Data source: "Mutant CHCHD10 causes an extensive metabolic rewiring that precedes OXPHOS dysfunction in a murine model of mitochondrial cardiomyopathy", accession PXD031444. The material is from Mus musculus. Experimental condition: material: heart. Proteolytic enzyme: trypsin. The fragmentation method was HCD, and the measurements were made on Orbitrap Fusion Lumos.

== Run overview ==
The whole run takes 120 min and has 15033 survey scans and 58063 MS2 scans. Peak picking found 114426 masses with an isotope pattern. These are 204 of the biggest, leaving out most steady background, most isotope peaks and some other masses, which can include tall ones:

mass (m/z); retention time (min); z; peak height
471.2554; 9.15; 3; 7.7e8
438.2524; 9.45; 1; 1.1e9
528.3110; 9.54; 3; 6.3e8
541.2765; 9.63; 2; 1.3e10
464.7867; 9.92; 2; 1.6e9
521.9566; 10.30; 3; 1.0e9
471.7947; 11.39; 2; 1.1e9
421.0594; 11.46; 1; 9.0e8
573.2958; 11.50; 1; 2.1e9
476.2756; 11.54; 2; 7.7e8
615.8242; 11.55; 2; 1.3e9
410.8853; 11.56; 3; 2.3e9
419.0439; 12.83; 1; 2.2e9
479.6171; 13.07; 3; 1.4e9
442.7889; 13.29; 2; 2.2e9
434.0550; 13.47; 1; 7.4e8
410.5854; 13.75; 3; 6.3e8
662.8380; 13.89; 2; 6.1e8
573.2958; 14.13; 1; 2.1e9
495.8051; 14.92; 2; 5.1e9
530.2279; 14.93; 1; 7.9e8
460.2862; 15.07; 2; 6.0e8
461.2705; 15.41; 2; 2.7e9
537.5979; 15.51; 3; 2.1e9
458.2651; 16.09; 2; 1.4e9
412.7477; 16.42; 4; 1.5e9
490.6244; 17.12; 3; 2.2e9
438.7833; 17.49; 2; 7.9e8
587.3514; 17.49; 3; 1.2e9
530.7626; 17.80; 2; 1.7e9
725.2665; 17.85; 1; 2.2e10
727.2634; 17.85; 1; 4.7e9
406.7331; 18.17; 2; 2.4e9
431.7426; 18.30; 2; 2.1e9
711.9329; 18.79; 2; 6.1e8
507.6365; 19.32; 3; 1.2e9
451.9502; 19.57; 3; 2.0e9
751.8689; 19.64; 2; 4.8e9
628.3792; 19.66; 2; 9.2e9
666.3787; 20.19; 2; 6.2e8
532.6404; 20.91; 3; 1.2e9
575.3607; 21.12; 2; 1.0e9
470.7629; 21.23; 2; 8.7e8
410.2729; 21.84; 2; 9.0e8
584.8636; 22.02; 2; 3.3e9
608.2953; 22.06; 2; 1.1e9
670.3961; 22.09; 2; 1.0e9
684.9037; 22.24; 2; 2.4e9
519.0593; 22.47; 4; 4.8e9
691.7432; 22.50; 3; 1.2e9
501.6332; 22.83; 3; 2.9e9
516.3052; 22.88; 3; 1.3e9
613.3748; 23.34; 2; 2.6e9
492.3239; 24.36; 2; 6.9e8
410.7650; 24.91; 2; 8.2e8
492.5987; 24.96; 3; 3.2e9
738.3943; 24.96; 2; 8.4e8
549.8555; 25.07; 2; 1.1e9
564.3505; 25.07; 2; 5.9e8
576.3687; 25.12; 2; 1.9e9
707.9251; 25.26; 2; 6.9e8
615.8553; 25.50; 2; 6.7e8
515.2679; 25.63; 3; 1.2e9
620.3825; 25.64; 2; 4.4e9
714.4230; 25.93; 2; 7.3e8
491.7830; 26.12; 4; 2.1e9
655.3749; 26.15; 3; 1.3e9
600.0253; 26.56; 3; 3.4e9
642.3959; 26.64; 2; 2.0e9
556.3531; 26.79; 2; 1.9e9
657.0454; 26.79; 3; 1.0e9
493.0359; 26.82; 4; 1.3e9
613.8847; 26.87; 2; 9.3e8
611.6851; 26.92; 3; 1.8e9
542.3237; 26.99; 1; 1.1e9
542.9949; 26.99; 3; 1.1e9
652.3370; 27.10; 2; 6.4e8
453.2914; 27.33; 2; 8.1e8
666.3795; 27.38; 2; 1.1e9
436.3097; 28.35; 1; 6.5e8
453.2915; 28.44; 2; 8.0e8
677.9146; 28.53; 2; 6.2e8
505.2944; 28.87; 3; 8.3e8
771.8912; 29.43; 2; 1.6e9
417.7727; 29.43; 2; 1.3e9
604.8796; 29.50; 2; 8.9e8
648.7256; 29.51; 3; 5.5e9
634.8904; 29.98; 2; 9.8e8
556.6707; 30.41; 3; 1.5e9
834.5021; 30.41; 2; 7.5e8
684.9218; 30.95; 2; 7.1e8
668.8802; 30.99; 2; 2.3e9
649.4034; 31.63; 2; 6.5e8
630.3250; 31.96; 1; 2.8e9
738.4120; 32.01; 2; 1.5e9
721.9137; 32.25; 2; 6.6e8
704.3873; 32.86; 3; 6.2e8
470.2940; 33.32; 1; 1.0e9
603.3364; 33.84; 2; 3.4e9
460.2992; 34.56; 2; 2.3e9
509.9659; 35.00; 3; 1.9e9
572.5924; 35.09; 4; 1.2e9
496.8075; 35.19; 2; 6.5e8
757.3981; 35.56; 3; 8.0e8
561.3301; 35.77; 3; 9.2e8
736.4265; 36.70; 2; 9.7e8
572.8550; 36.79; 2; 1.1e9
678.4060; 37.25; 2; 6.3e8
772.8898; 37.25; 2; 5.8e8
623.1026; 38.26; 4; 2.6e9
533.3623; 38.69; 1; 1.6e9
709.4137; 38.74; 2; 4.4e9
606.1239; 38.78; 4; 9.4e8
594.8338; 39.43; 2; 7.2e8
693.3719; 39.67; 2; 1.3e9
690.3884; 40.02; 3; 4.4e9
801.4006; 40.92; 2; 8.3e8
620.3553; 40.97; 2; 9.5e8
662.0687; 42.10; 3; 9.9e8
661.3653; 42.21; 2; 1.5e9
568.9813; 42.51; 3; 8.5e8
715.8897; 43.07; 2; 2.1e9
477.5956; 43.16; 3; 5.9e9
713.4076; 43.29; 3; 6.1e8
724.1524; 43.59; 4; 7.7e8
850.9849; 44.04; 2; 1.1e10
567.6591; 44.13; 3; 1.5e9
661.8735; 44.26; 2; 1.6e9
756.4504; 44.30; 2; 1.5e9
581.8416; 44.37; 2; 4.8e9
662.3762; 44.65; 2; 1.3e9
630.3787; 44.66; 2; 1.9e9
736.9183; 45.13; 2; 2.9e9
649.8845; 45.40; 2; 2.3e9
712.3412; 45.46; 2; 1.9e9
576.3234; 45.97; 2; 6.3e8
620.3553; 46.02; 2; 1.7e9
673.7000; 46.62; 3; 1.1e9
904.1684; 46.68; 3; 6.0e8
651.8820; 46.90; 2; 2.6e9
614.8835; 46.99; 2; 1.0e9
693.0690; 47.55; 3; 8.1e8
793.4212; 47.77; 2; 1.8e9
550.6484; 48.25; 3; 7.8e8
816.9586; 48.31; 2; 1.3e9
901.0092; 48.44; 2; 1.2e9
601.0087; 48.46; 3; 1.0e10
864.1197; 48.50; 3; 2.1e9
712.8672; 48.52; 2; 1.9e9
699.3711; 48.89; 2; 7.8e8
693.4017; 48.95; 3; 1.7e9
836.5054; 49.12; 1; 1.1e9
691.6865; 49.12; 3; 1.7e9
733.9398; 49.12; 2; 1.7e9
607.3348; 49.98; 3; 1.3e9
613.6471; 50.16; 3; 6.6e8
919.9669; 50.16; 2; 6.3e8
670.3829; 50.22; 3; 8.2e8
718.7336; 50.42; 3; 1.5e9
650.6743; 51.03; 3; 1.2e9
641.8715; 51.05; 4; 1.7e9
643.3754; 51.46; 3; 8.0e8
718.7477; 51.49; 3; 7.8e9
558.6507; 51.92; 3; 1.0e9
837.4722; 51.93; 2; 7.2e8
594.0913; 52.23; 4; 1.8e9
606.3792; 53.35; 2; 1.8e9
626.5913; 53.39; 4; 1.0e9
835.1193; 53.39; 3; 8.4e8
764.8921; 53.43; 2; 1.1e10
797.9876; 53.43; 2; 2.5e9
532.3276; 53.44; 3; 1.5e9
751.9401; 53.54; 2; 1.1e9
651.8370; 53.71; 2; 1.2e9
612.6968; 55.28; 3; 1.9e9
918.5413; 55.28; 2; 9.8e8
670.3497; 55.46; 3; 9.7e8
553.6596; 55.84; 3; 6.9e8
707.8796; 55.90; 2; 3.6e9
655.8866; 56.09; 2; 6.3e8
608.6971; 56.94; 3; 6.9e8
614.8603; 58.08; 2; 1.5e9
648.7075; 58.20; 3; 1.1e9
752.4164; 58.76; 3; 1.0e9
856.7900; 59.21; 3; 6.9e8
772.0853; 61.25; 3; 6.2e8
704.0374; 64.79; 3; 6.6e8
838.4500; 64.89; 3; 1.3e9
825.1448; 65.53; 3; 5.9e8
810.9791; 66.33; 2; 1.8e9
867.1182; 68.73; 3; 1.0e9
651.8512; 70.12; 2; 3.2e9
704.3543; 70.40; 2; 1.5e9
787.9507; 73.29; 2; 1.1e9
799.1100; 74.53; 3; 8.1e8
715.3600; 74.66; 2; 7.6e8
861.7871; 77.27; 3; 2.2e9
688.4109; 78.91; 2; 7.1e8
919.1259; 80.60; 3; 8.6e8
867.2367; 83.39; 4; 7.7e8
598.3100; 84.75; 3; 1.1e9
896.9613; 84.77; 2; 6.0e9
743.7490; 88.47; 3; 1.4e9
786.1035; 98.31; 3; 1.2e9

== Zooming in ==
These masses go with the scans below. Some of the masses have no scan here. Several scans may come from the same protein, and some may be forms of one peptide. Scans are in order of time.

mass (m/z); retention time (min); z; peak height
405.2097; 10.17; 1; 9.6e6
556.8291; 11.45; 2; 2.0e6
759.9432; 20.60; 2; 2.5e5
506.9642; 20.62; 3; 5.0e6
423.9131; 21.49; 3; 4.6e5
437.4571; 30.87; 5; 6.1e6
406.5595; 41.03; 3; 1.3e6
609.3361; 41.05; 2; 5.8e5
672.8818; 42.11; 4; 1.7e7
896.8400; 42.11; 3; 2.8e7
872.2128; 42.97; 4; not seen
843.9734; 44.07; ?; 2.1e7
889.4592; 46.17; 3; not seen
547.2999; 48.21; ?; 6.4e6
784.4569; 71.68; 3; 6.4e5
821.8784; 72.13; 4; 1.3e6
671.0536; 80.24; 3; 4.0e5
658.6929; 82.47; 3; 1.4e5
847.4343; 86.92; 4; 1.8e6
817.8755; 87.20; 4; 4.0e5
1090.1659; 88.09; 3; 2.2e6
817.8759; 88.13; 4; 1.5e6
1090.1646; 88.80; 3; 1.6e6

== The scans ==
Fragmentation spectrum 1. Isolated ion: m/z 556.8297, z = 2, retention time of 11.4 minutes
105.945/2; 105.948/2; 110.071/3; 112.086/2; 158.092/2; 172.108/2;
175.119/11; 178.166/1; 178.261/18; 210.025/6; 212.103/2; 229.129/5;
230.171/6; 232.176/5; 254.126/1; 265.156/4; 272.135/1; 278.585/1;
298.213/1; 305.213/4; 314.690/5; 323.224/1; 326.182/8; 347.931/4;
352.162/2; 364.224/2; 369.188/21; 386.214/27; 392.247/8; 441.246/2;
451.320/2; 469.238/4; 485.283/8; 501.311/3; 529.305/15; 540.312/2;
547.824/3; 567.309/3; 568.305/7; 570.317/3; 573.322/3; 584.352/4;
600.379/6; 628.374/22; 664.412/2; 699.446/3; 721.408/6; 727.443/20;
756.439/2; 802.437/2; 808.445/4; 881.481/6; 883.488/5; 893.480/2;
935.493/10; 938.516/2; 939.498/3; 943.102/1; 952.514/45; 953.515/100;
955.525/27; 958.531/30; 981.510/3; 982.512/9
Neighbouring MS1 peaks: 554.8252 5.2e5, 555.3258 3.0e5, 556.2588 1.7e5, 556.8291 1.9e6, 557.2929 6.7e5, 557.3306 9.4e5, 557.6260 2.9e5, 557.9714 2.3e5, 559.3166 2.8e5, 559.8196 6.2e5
Annotated peaks:
* 386.214 = y4
* 628.374 = b3
* 369.188 = y4-NH3
* 727.443 = b4
* 529.305 = b2
* 175.119 = y1
* 485.283 = y5
* 392.247 = b1
* 721.408 = y7
* 600.379 = a3
* 584.352 = y6
* 305.213 = whole tag
* 547.824 = precursor-H2O^2+
* 501.311 = a2
* 110.071 = imm H
* 699.446 = a4
* 112.086 = imm R-NH3
* 158.092 = y1-NH3
* 364.224 = b4^2+
* 212.103 = internal PGG
* 272.135 = y3-NH3
Candidate sequences:
1. (tmtpro)-SHVVPGGR (99%)
From: Plakophilin-2 (Pkp2, Q9CQ73)

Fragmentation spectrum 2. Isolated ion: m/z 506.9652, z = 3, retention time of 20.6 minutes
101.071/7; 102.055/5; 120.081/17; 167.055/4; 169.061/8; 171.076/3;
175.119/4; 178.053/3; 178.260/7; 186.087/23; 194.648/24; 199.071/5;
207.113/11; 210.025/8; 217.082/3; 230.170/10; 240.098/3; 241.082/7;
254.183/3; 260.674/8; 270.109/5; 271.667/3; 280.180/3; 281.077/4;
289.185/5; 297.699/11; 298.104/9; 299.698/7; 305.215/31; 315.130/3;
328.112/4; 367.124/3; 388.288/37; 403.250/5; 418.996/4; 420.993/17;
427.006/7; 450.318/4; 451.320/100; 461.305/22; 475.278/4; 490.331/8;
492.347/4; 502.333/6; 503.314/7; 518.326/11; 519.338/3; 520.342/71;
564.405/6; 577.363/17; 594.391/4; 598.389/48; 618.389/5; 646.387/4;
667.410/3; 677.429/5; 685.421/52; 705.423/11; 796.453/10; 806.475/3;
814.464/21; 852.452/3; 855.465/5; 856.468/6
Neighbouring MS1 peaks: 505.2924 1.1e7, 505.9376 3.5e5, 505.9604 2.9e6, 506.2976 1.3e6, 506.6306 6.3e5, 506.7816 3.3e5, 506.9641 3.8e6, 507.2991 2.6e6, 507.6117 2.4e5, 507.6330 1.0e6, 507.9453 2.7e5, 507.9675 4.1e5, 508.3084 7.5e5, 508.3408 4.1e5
Annotated peaks:
* 451.320 = y1
* 520.342 = b2
* 685.421 = y3
* 598.389 = y2
* 305.215 = whole tag
* 186.087 = internal GQ
* 814.464 = y4
* 120.081 = imm F
* 577.363 = b3
* 705.423 = b4
* 796.453 = y4-H2O
* 490.331 = internal K(tmtpro)G
* 260.674 = b2^2+
* 503.314 = b2-NH3
* 101.071 = imm Q
* 299.698 = y2^2+
* 502.333 = b2-H2O
* 102.055 = imm E
* 289.185 = b3^2+
* 677.429 = a4
* 618.389 = internal K(tmtpro)GQ
* 199.071 = internal ES-H2O
* 492.347 = a2
* 315.130 = internal GQE
* 667.410 = y3-H2O
* 280.180 = b3-H2O^2+
* 217.082 = internal ES
Candidate sequences:
1. SK(tmtpro)GQESFK(tmtpro) (99%)
From: Nucleophosmin (Npm1, Q61937)

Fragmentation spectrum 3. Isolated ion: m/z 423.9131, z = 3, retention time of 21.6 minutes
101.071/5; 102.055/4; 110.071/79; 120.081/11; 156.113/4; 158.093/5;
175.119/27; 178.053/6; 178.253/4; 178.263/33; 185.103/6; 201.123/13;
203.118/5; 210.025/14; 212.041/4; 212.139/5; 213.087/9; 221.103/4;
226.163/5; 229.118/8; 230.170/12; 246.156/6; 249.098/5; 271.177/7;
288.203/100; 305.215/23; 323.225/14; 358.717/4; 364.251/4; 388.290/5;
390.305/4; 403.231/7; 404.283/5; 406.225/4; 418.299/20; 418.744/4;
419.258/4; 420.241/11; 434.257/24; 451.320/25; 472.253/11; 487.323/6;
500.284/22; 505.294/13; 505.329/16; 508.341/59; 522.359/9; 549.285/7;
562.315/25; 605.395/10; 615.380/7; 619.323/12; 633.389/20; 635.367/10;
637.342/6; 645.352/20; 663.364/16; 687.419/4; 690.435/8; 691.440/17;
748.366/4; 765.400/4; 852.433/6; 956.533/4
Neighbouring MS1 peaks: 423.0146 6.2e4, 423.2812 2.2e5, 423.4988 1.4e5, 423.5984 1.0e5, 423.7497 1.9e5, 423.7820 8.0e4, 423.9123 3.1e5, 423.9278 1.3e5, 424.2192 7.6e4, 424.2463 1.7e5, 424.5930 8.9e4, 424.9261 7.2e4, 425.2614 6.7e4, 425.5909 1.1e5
Annotated peaks:
* 288.203 = y2
* 110.071 = imm H
* 175.119 = y1
* 434.257 = b5^2+
* 305.215 = whole tag
* 500.284 = y4
* 633.389 = b3
* 418.299 = b1
* 505.329 = b2
* 201.123 = internal DI-CO
* 635.367 = precursor^2+
* 605.395 = a3
* 213.087 = internal PD
* 229.118 = internal DI
* 615.380 = b3-H2O
* 403.231 = y3
* 271.177 = y2-NH3
* 487.323 = b2-H2O
* 852.433 = y7
* 637.342 = y5
* 158.093 = y1-NH3
* 101.071 = imm Q
* 390.305 = a1
* 765.400 = y6
Candidate sequences:
1. (tmtpro)-LSQHPDIR (99%)
From: Mitochondrial 10-formyltetrahydrofolate dehydrogenase (Aldh1l2, Q8K009)

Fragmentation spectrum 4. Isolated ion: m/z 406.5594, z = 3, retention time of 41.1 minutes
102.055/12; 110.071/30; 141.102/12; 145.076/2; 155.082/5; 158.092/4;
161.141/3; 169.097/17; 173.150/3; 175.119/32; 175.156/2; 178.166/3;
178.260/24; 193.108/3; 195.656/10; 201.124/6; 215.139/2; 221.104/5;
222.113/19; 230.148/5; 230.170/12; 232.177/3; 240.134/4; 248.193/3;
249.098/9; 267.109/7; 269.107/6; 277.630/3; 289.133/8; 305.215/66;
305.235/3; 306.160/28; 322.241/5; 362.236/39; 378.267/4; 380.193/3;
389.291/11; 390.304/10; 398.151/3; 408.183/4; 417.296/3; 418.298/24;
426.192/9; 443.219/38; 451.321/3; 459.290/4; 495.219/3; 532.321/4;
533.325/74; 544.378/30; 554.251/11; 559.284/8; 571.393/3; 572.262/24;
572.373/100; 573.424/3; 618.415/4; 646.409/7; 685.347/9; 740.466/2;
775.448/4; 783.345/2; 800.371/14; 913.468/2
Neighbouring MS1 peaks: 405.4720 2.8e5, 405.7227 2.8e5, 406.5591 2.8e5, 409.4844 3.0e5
Annotated peaks:
* 533.325 = b2
* 305.215 = whole tag
* 443.219 = y3
* 175.119 = y1
* 110.071 = imm H
* 306.160 = y2
* 572.262 = y4
* 418.298 = b1
* 222.113 = y3^2+
* 800.371 = y6
* 102.055 = imm E
* 554.251 = y4-H2O
* 390.304 = a1
* 249.098 = internal EH-H2O
* 685.347 = y5
* 426.192 = y3-NH3
* 289.133 = y2-NH3
* 267.109 = internal EH
* 646.409 = b3
* 269.107 = internal HM
* 775.448 = b4
* 158.092 = y1-NH3
* 618.415 = a3
* 277.630 = y4-H2O^2+
* 398.151 = internal EHM
* 380.193 = internal LEH
* 495.219 = internal DLEH
* 783.345 = y6-NH3
Candidate sequences:
1. (tmtpro)-IDLEHMR (99%)
From: Ras-related protein Rab-28 (Rab28, Q99KL7)

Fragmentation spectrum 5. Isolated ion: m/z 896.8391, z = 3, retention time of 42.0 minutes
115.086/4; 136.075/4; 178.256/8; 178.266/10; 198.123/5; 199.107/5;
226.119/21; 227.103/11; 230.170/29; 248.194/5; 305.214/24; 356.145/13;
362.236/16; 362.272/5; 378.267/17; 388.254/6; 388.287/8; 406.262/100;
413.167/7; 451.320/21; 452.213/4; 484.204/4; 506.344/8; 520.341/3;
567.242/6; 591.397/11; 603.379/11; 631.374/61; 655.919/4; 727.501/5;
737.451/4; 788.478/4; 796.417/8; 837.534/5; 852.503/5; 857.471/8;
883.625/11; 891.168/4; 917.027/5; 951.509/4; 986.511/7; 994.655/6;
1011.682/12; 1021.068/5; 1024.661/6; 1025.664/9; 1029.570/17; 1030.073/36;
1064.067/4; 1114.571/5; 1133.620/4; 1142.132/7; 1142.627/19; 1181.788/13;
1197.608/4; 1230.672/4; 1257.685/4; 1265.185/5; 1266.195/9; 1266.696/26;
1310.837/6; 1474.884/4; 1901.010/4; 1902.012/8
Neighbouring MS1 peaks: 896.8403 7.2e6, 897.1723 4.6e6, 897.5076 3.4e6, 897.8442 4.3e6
Annotated peaks:
* 406.262 = b1
* 631.374 = b3
* 1030.073 = y13^2+ M+1
* 305.214 = whole tag
* 226.119 = internal PQ
* 451.320 = y1
* 378.267 = a1
* 1029.570 = y13^2+
* 1181.788 = y5
* 356.145 = internal PEE
* 1011.682 = y3
* 603.379 = a3
* 883.625 = y2
* 227.103 = internal PE
* 591.397 = y5^2+
* 506.344 = y3^2+
* 857.471 = b5
* 1142.132 = y15^2+
* 413.167 = internal PEEG
* 986.511 = b6
* 1310.837 = y6
* 994.655 = y3-NH3
* 1021.068 = y13-NH3^2+
* 1114.571 = b8
* 198.123 = internal PQ-CO
* 199.107 = internal PE-CO
* 737.451 = y7^2+
* 484.204 = internal QPEE
* 1197.608 = b9-H2O
* 891.168 = precursor-NH3^3+
* 136.075 = imm Y
* 1133.620 = y15-NH3^2+
* 655.919 = y6^2+
* 452.213 = internal PQPE
Candidate sequences:
1. (tmtpro)-TPQPEEGATYEGIQK(tmtpro)K(tmtpro) (99%)
From: Mitochondrial 10-formyltetrahydrofolate dehydrogenase (Aldh1l2, Q8K009)

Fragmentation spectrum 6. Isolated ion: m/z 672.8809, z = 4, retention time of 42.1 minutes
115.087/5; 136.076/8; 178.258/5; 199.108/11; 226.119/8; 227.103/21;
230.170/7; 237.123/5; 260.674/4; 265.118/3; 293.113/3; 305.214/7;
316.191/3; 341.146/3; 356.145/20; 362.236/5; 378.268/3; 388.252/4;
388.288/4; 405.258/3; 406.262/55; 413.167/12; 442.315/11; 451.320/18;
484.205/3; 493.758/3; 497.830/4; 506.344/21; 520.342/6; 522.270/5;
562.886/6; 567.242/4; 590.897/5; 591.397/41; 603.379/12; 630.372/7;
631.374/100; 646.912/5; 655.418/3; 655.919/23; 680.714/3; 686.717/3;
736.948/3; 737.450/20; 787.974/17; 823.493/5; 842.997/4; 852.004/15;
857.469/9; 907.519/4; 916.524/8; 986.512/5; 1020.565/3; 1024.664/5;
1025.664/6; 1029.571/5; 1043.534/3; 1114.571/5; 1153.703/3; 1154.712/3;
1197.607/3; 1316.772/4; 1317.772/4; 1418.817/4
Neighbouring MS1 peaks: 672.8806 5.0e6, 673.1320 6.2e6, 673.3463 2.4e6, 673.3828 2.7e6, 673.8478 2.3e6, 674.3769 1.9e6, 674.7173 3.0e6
The same neutral mass as scan 5, at another charge and at about the same time. Shared peaks include scan 5's b6, b8, y1, y3^2+, y5^2+, y6^2+, y7^2+ and y13^2+.
Annotated peaks:
* 631.374 = b3
* 406.262 = b1
* 591.397 = y5^2+
* 655.919 = y6^2+
* 506.344 = y3^2+
* 227.103 = internal PE
* 737.450 = y7^2+
* 356.145 = internal PEE
* 451.320 = y1
* 787.974 = y8^2+
* 852.004 = y10^2+
* 603.379 = a3
* 413.167 = internal PEEG
* 442.315 = y2^2+
* 199.108 = internal PE-CO
* 857.469 = b5
* 916.524 = y11^2+
* 226.119 = internal PQ
* 136.076 = imm Y
* 305.214 = whole tag
* 562.886 = y4^2+
* 823.493 = y9^2+
* 1029.571 = y13^2+
* 237.123 = internal TY-CO
* 646.912 = y6-H2O^2+
* 986.512 = b6
* 1114.571 = b8
* 907.519 = y11-H2O^2+
* 842.997 = y10-H2O^2+
* 497.830 = y3-NH3^2+
* 265.118 = internal TY
* 1020.565 = y13-H2O^2+
* 484.205 = internal QPEE
* 378.268 = a1
* 686.717 = y13^3+
* 1043.534 = b7
* 1197.607 = b9-H2O
* 293.113 = internal YE
Candidate sequences:
1. (tmtpro)-TPQPEEGATYEGIQK(tmtpro)K(tmtpro) (99%)
From: Mitochondrial 10-formyltetrahydrofolate dehydrogenase (Aldh1l2, Q8K009)

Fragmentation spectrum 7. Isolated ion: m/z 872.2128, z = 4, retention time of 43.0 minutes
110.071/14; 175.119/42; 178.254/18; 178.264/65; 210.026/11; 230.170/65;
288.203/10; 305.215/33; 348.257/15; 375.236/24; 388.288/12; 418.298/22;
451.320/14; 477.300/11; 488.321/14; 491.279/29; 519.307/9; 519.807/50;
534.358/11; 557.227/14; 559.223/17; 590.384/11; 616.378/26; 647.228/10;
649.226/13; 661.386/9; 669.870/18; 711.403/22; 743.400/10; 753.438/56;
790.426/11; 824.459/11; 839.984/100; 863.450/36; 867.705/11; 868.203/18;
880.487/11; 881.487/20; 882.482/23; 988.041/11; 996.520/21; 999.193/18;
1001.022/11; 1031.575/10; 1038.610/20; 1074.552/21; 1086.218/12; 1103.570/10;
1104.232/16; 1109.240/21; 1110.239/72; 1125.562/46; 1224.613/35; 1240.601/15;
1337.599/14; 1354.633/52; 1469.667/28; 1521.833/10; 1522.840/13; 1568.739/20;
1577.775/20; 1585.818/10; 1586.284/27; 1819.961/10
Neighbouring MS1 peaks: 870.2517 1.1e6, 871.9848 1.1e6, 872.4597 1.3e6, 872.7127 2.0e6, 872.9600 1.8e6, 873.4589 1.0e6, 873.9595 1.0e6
Annotated peaks:
* 753.438 = y6
* 1354.633 = y11
* 519.807 = b4^2+
* 1125.562 = y9
* 175.119 = y1
* 1224.613 = y17^2+
* 305.215 = whole tag
* 491.279 = b2
* 1469.667 = y12
* 616.378 = y5
* 375.236 = y3
* 882.482 = y7
* 711.403 = b10^3+
* 1074.552 = y15^2+
* 996.520 = y8
* 1038.610 = b4
* 1568.739 = y13
* 669.870 = b6^2+
* 999.193 = y19^3+
* 348.257 = a1
* 1240.601 = y10
* 488.321 = y4
* 110.071 = imm H
* 1337.599 = y11-NH3
* 867.705 = precursor-H2O^4+
* 1001.022 = y14^2+
* 743.400 = b7^2+
* 288.203 = y2
Candidate sequences:
1. (tmtpro)-ADK(tmtpro)DYHFK(tmtpro)VDNDENEHQLSLR (99%)
From: Nucleophosmin (Npm1, Q61937)

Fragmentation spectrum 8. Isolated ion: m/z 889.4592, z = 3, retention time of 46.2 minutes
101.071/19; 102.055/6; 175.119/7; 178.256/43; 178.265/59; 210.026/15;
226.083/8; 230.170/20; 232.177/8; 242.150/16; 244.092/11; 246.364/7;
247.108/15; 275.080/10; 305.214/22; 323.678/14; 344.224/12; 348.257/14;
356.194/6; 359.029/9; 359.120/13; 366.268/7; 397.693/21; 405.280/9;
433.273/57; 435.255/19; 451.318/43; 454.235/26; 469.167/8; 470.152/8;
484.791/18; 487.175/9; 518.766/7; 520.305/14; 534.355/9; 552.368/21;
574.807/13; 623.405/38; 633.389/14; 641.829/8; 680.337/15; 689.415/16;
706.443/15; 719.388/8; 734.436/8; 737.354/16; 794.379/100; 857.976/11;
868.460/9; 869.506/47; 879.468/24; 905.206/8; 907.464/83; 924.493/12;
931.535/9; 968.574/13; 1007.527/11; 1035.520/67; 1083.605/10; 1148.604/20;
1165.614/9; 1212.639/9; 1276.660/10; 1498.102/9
Annotated peaks:
* 794.379 = b5
* 907.464 = b6
* 1035.520 = b7
* 433.273 = b1
* 869.506 = y5-CH4SO
* 451.318 = y1
* 623.405 = y3
* 879.468 = a6
* 305.214 = whole tag
* 552.368 = y2
* 1148.604 = b8
* 101.071 = imm Q
* 242.150 = internal LQ
* 737.354 = b4
* 706.443 = y4-CH4SO
* 680.337 = b3
* 520.305 = b2
* 968.574 = y6-CH4SO
* 359.120 = internal NED
* 1007.527 = a7
* 244.092 = internal NE
* 1083.605 = y7-CH4SO
* 1276.660 = b9
* 275.080 = internal C(cam)GG
* 1212.639 = y8-CH4SO
* 534.355 = y2-H2O
* 487.175 = internal QNED
* 405.280 = a1
* 226.083 = internal NE-H2O
* 356.194 = internal LQN
* 102.055 = imm E
Candidate sequences:
1. (tmtpro)-QSC(cam)GGLQLQNEDVYM(ox)ATK(tmtpro) (90%)
From: Mitochondrial 10-formyltetrahydrofolate dehydrogenase (Aldh1l2, Q8K009)

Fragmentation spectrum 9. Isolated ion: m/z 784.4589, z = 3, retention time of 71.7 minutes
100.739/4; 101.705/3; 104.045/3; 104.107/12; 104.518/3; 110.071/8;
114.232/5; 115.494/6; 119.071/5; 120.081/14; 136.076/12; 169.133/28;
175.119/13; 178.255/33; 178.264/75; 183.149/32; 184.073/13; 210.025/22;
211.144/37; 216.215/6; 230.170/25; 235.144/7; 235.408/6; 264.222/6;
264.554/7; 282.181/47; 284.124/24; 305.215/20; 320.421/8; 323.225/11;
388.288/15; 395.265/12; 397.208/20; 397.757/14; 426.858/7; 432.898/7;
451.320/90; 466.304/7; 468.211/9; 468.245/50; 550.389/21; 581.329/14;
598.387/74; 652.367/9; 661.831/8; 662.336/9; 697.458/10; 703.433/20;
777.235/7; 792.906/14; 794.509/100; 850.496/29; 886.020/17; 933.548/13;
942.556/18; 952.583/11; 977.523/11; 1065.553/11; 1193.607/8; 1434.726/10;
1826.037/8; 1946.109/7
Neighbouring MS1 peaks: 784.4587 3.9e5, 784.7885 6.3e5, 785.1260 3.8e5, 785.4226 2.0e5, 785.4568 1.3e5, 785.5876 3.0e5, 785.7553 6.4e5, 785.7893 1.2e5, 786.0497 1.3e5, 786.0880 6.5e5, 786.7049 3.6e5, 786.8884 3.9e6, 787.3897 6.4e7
Annotated peaks:
* 794.509 = y4
* 451.320 = y1
* 598.387 = y2
* 468.245 = b5
* 282.181 = internal PLA
* 211.144 = internal PL
* 183.149 = internal PL-CO
* 850.496 = y10^2+
* 284.124 = b3
* 305.215 = whole tag
* 397.208 = b4
* 942.556 = y12^2+
* 886.020 = y11^2+
* 120.081 = imm F
* 581.329 = b6
* 397.757 = y4^2+
* 933.548 = y12-H2O^2+
* 395.265 = internal PLAL
* 952.583 = y6
* 697.458 = y3
* 652.367 = b7
* 466.304 = internal PLALA
Candidate sequences:
1. ADPLALAAEK(tmtpro)DGTPVFK(tmtpro) (99%)
From: Mitochondrial 10-formyltetrahydrofolate dehydrogenase (Aldh1l2, Q8K009)

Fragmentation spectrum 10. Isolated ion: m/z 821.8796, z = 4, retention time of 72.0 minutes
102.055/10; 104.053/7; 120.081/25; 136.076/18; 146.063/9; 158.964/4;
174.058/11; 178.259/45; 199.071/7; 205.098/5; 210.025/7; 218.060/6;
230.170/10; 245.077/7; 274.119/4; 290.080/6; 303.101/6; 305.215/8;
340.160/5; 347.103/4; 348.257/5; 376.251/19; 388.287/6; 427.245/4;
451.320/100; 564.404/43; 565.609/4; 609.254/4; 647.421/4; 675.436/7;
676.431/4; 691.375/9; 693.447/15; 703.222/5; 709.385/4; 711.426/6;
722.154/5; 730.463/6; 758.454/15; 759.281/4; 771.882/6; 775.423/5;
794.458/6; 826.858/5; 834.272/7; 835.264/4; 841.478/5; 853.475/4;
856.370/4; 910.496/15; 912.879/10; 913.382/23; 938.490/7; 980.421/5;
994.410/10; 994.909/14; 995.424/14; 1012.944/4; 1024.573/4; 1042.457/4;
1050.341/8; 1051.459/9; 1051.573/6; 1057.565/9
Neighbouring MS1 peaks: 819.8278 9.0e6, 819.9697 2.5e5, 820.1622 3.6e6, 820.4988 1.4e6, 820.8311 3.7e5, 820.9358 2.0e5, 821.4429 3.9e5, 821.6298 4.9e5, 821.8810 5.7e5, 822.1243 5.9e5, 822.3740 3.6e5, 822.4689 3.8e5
Annotated peaks:
* 451.320 = y1
* 564.404 = y2
* 120.081 = imm F
* 136.076 = imm Y
* 693.447 = y3
* 910.496 = y5
* 174.058 = b1
* 102.055 = imm E
* 146.063 = a1
* 1057.565 = y6
* 305.215 = whole tag
* 104.053 = imm M
* 245.077 = internal ED
* 675.436 = y3-H2O
* 303.101 = b2
* 290.080 = internal C(cam)E
* 218.060 = internal GC(cam)
* 703.222 = b6-CH4SO
* 205.098 = internal FG
* 340.160 = internal PQN
* 853.475 = y4
* 347.103 = internal GC(cam)E
* 709.385 = y15^3+
* 427.245 = y4^2+
Candidate sequences:
1. (ac)-MEDSM(ox)DM(ox)NMSPLRPQNYLFGC(cam)ELK(tmtpro) (30%)
2. (ac)-MEDSM(ox)DMNM(ox)SPLRPQNYLFGC(cam)ELK(tmtpro) (30%)
3. (ac)-MEDSMDM(ox)NM(ox)SPLRPQNYLFGC(cam)ELK(tmtpro) (25%)
From: a variant or close relative of Nucleophosmin (Npm1, Q61937)

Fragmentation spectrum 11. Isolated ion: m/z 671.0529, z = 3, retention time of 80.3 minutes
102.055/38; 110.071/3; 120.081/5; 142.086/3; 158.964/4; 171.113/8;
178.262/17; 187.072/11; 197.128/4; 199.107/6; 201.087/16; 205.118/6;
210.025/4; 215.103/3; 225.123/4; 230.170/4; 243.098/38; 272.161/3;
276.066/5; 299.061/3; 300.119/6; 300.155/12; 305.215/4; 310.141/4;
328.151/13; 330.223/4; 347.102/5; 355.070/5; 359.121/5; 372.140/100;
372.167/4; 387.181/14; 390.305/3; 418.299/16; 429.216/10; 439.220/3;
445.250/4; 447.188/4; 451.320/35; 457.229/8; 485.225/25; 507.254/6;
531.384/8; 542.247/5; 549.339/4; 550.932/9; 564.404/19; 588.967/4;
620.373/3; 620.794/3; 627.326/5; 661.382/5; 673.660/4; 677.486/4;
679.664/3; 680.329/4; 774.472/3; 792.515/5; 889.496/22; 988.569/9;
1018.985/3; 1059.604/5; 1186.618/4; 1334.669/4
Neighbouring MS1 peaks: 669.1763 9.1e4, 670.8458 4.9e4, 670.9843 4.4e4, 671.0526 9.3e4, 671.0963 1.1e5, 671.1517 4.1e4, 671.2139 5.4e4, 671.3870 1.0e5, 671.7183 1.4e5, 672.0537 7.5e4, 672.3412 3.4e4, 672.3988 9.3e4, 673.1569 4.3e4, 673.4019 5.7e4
Annotated peaks:
* 451.320 = y1
* 889.496 = b5
* 564.404 = y2
* 418.299 = b1
* 988.569 = b6
* 531.384 = b2
* 1059.604 = b7
* 359.121 = internal QDD
* 792.515 = y4
* 347.102 = internal AC(cam)D
* 305.215 = whole tag
* 1334.669 = b9
* 677.486 = y3
* 390.305 = a1
* 774.472 = b4
Candidate sequences:
1. (tmtpro)-ILQDDVAC(cam)DIIK(tmtpro) (99%)
From: KRR1 small subunit processome component homolog (Krr1, Q8BGA5)

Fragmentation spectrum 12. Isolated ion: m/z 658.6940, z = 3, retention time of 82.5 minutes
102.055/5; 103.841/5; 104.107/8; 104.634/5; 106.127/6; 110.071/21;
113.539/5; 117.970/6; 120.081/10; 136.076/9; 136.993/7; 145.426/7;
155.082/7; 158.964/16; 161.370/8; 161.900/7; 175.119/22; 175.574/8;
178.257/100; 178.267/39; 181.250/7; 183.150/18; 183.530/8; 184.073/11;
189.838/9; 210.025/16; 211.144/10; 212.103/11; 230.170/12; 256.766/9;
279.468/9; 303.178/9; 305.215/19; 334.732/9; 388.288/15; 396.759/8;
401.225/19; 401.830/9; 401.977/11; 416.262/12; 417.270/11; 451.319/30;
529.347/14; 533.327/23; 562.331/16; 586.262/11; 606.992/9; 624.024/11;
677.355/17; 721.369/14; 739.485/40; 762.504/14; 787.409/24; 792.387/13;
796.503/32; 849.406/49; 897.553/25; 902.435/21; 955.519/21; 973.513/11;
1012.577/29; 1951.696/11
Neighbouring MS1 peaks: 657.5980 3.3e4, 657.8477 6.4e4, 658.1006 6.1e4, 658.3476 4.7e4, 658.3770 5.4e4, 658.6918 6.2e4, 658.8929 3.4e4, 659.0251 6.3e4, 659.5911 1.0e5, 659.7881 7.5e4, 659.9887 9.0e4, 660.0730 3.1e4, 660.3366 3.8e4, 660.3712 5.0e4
Annotated peaks:
* 849.406 = b5
* 739.485 = y6
* 796.503 = y7
* 1012.577 = y9
* 897.553 = y8
* 175.119 = y1
* 305.215 = whole tag
* 677.355 = b3
* 562.331 = b2
* 529.347 = y4
* 792.387 = b4
* 416.262 = y3
* 303.178 = y2
Candidate sequences:
1. (tmtpro)-WADDGLDTGPILLQR (99%)
From: Mitochondrial 10-formyltetrahydrofolate dehydrogenase (Aldh1l2, Q8K009)

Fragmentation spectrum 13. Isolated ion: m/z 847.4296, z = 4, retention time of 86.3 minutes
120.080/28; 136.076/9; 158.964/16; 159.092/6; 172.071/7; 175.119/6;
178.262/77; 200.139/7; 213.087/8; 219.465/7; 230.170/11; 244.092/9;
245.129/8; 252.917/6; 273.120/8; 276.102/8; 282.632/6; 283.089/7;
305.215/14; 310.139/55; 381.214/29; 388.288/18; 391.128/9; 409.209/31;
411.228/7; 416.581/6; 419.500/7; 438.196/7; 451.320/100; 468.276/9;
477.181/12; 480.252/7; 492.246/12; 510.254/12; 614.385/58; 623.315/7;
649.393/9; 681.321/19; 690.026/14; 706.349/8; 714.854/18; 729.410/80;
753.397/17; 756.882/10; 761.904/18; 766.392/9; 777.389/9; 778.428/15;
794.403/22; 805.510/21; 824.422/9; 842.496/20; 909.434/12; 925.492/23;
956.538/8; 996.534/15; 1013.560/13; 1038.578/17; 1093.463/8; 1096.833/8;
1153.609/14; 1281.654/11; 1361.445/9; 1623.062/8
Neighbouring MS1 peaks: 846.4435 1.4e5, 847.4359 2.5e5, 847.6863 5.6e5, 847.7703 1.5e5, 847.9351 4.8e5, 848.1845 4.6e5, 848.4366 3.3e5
Annotated peaks: no ion series assigned
Candidate sequences: not identified

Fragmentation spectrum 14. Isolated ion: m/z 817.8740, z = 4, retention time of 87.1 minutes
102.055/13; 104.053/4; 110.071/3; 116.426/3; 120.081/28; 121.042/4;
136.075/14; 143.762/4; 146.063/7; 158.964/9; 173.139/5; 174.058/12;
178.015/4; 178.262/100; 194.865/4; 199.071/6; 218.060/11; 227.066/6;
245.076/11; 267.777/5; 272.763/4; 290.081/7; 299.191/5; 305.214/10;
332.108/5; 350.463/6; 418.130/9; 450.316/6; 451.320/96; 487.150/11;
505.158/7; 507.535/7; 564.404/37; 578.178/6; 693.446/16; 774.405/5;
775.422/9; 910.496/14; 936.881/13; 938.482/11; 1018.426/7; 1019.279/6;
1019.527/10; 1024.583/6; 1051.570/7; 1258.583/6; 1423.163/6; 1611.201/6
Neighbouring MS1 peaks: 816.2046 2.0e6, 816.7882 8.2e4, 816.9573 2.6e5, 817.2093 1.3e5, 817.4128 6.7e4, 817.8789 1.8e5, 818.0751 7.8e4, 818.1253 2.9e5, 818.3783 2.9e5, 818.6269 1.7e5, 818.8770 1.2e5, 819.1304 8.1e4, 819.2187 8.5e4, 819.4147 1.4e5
Annotated peaks:
* 451.320 = y1
* 564.404 = y2
* 120.081 = imm F
* 693.446 = y3
* 910.496 = y5
* 136.075 = imm Y
* 102.055 = imm E
* 174.058 = b1
* 487.150 = b4-H2O
* 218.060 = internal GC(cam)
* 245.076 = internal ED
* 305.214 = whole tag
* 418.130 = b3
* 146.063 = a1
* 290.081 = internal C(cam)E
* 505.158 = b4
* 227.066 = internal ED-H2O
* 332.108 = internal EDS
* 104.053 = imm M
Candidate sequences:
1. (ac)-MEDSMDMNM(ox)SPLRPQNYLFGC(cam)ELK(tmtpro) (35%)
2. (ac)-MEDSMDM(ox)NMSPLRPQNYLFGC(cam)ELK(tmtpro) (35%)
3. (ac)-MEDSM(ox)DMNMSPLRPQNYLFGC(cam)ELK(tmtpro) (20%)
From: a variant or close relative of Nucleophosmin (Npm1, Q61937)

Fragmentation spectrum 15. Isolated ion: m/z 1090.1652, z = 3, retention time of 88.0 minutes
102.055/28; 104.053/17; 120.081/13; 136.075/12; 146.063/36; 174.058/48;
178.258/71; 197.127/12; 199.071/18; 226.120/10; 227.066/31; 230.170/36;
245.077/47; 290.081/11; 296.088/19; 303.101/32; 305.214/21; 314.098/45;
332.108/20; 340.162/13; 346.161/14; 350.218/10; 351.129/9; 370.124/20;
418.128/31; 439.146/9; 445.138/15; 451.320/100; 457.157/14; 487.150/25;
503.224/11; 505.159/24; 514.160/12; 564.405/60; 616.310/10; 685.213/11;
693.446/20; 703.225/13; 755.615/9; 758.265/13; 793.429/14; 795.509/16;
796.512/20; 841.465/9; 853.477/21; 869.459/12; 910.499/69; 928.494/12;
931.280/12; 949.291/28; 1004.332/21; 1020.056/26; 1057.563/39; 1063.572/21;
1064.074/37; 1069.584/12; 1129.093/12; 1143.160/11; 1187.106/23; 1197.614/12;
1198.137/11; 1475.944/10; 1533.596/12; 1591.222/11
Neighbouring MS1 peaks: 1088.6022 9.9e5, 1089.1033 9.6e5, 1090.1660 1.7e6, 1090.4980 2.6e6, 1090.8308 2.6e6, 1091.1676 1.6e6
Annotated peaks:
* 451.320 = y1
* 910.499 = y5
* 564.405 = y2
* 174.058 = b1
* 245.077 = internal ED
* 314.098 = internal EDS-H2O
* 1057.563 = y6
* 1064.074 = y15^2+ M+1
* 146.063 = a1
* 303.101 = b2
* 418.128 = b3
* 227.066 = internal ED-H2O
* 102.055 = imm E
* 1020.056 = y14^2+
* 487.150 = b4-H2O
* 505.159 = b4
* 1063.572 = y15^2+
* 853.477 = y4
* 305.214 = whole tag
* 332.108 = internal EDS
* 693.446 = y3
* 104.053 = imm M
* 120.081 = imm F
* 340.162 = internal PQN
* 136.075 = imm Y
* 1129.093 = y16^2+
* 503.224 = internal PQNY
* 290.081 = internal C(cam)E
* 226.120 = internal PQ
* 616.310 = internal PQNYL
Candidate sequences:
1. (ac)-MEDSMDM(ox)NMSPLRPQNYLFGC(cam)ELK(tmtpro) (65%)
2. (ac)-MEDSM(ox)DMNMSPLRPQNYLFGC(cam)ELK(tmtpro) (30%)
From: a variant or close relative of Nucleophosmin (Npm1, Q61937)

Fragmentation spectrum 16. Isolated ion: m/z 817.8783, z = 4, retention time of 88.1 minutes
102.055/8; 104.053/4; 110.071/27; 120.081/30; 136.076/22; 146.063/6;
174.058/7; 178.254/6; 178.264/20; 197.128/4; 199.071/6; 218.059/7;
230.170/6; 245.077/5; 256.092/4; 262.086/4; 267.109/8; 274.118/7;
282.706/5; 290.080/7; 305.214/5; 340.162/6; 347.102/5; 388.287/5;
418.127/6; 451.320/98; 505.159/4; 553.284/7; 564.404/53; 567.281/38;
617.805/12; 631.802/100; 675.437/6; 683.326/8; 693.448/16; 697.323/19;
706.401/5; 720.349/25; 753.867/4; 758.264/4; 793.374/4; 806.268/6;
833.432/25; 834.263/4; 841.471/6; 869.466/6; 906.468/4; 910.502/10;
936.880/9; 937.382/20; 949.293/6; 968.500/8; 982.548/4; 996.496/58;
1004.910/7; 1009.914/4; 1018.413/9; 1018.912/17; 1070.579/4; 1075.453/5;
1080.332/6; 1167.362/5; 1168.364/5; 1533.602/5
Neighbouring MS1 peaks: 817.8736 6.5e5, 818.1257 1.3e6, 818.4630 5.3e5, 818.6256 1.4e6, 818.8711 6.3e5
Annotated peaks:
* 451.320 = y1
* 564.404 = y2
* 120.081 = imm F
* 136.076 = imm Y
* 693.448 = y3
* 910.502 = y5
* 102.055 = imm E
* 174.058 = b1
* 146.063 = a1
* 340.162 = internal PQN
* 418.127 = b3
* 675.437 = y3-H2O
* 347.102 = internal GC(cam)E
* 305.214 = whole tag
* 282.706 = y2^2+
* 706.401 = internal PLRPQN
* 906.468 = y12-NH3^2+
* 104.053 = imm M
* 834.263 = b7-CH4SO
* 505.159 = b4
Candidate sequences:
1. (ac)-MEDSM(ox)DMNMSPLRPQNYLFGC(cam)ELK(tmtpro) (35%)
2. (ac)-MEDSMDM(ox)NMSPLRPQNYLFGC(cam)ELK(tmtpro) (25%)
3. (ac)-MEDSMDMNM(ox)SPLRPQNYLFGC(cam)ELK(tmtpro) (25%)
From: a variant or close relative of Nucleophosmin (Npm1, Q61937)

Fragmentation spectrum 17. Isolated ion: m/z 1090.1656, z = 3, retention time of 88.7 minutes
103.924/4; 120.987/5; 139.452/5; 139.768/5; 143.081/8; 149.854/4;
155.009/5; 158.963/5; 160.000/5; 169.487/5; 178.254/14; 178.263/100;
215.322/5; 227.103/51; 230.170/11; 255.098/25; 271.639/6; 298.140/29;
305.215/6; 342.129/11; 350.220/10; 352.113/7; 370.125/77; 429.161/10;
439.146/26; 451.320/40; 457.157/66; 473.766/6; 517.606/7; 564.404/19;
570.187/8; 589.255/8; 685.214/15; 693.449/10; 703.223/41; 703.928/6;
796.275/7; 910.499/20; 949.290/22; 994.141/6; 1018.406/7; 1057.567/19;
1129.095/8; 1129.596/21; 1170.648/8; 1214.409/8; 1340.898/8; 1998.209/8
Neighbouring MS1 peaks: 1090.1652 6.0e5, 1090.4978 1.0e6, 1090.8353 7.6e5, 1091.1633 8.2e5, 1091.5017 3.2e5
Annotated peaks:
* 703.223 = b6-CH4SO
* 451.320 = y1
* 1129.596 = y16^2+ M+1
* 910.499 = y5
* 564.404 = y2
* 1057.567 = y6
* 693.449 = y3
* 1170.648 = y7
* 1129.095 = y16^2+
* 305.215 = whole tag
Candidate sequences:
1. (ac)-MEDSM(ox)DMNMSPLRPQNYLFGC(cam)ELK(tmtpro) (40%)
2. (ac)-MEDSMDM(ox)NMSPLRPQNYLFGC(cam)ELK(tmtpro) (30%)
3. (ac)-M(ox)EDSMDMNMSPLRPQNYLFGC(cam)ELK(tmtpro) (20%)
From: a variant or close relative of Nucleophosmin (Npm1, Q61937)

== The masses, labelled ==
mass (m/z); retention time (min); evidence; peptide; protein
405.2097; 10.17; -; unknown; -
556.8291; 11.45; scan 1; (tmtpro)-SHVVPGGR; Pkp2
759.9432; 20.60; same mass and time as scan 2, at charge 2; SK(tmtpro)GQESFK(tmtpro); Npm1
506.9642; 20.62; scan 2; SK(tmtpro)GQESFK(tmtpro); Npm1
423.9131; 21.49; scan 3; (tmtpro)-LSQHPDIR; Aldh1l2
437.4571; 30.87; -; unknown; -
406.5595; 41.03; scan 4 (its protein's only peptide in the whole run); (tmtpro)-IDLEHMR; Rab28 (rests on one peptide)
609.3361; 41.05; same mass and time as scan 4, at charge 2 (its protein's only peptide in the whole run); (tmtpro)-IDLEHMR; Rab28 (rests on one peptide)
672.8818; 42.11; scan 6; (tmtpro)-TPQPEEGATYEGIQK(tmtpro)K(tmtpro); Aldh1l2
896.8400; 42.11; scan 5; (tmtpro)-TPQPEEGATYEGIQK(tmtpro)K(tmtpro); Aldh1l2
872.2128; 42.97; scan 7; (tmtpro)-ADK(tmtpro)DYHFK(tmtpro)VDNDENEHQLSLR; Npm1
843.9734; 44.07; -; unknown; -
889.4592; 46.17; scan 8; (tmtpro)-QSC(cam)GGLQLQNEDVYM(ox)ATK(tmtpro); Aldh1l2
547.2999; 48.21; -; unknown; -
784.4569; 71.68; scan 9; ADPLALAAEK(tmtpro)DGTPVFK(tmtpro); Aldh1l2
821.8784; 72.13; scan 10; (ac)-MEDSM(ox)DM(ox)NMSPLRPQNYLFGC(cam)ELK(tmtpro) (site uncertain); a variant or close relative of Npm1
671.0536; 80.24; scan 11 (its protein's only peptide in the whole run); (tmtpro)-ILQDDVAC(cam)DIIK(tmtpro); Krr1 (rests on one peptide)
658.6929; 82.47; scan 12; (tmtpro)-WADDGLDTGPILLQR; Aldh1l2
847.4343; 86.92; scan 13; unknown; -
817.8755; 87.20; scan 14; (ac)-MEDSMDMNM(ox)SPLRPQNYLFGC(cam)ELK(tmtpro) (site uncertain); a variant or close relative of Npm1
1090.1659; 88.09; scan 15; (ac)-MEDSMDM(ox)NMSPLRPQNYLFGC(cam)ELK(tmtpro) (site uncertain); a variant or close relative of Npm1
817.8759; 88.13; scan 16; (ac)-MEDSM(ox)DMNMSPLRPQNYLFGC(cam)ELK(tmtpro) (site uncertain); a variant or close relative of Npm1
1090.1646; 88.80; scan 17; (ac)-MEDSM(ox)DMNMSPLRPQNYLFGC(cam)ELK(tmtpro) (site uncertain); a variant or close relative of Npm1

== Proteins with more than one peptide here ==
- Scans 2, 7, 10, 14, 15, 16 and 17: 3 peptides of Nucleophosmin (Npm1, Q61937) or of its close relatives.
- Scans 3, 5, 6, 8, 9 and 12: 5 peptides of Mitochondrial 10-formyltetrahydrofolate dehydrogenase (Aldh1l2, Q8K009). These scans cover residues 61-77, 158-172, 213-228, 387-404 and 658-665 of its 923 residues.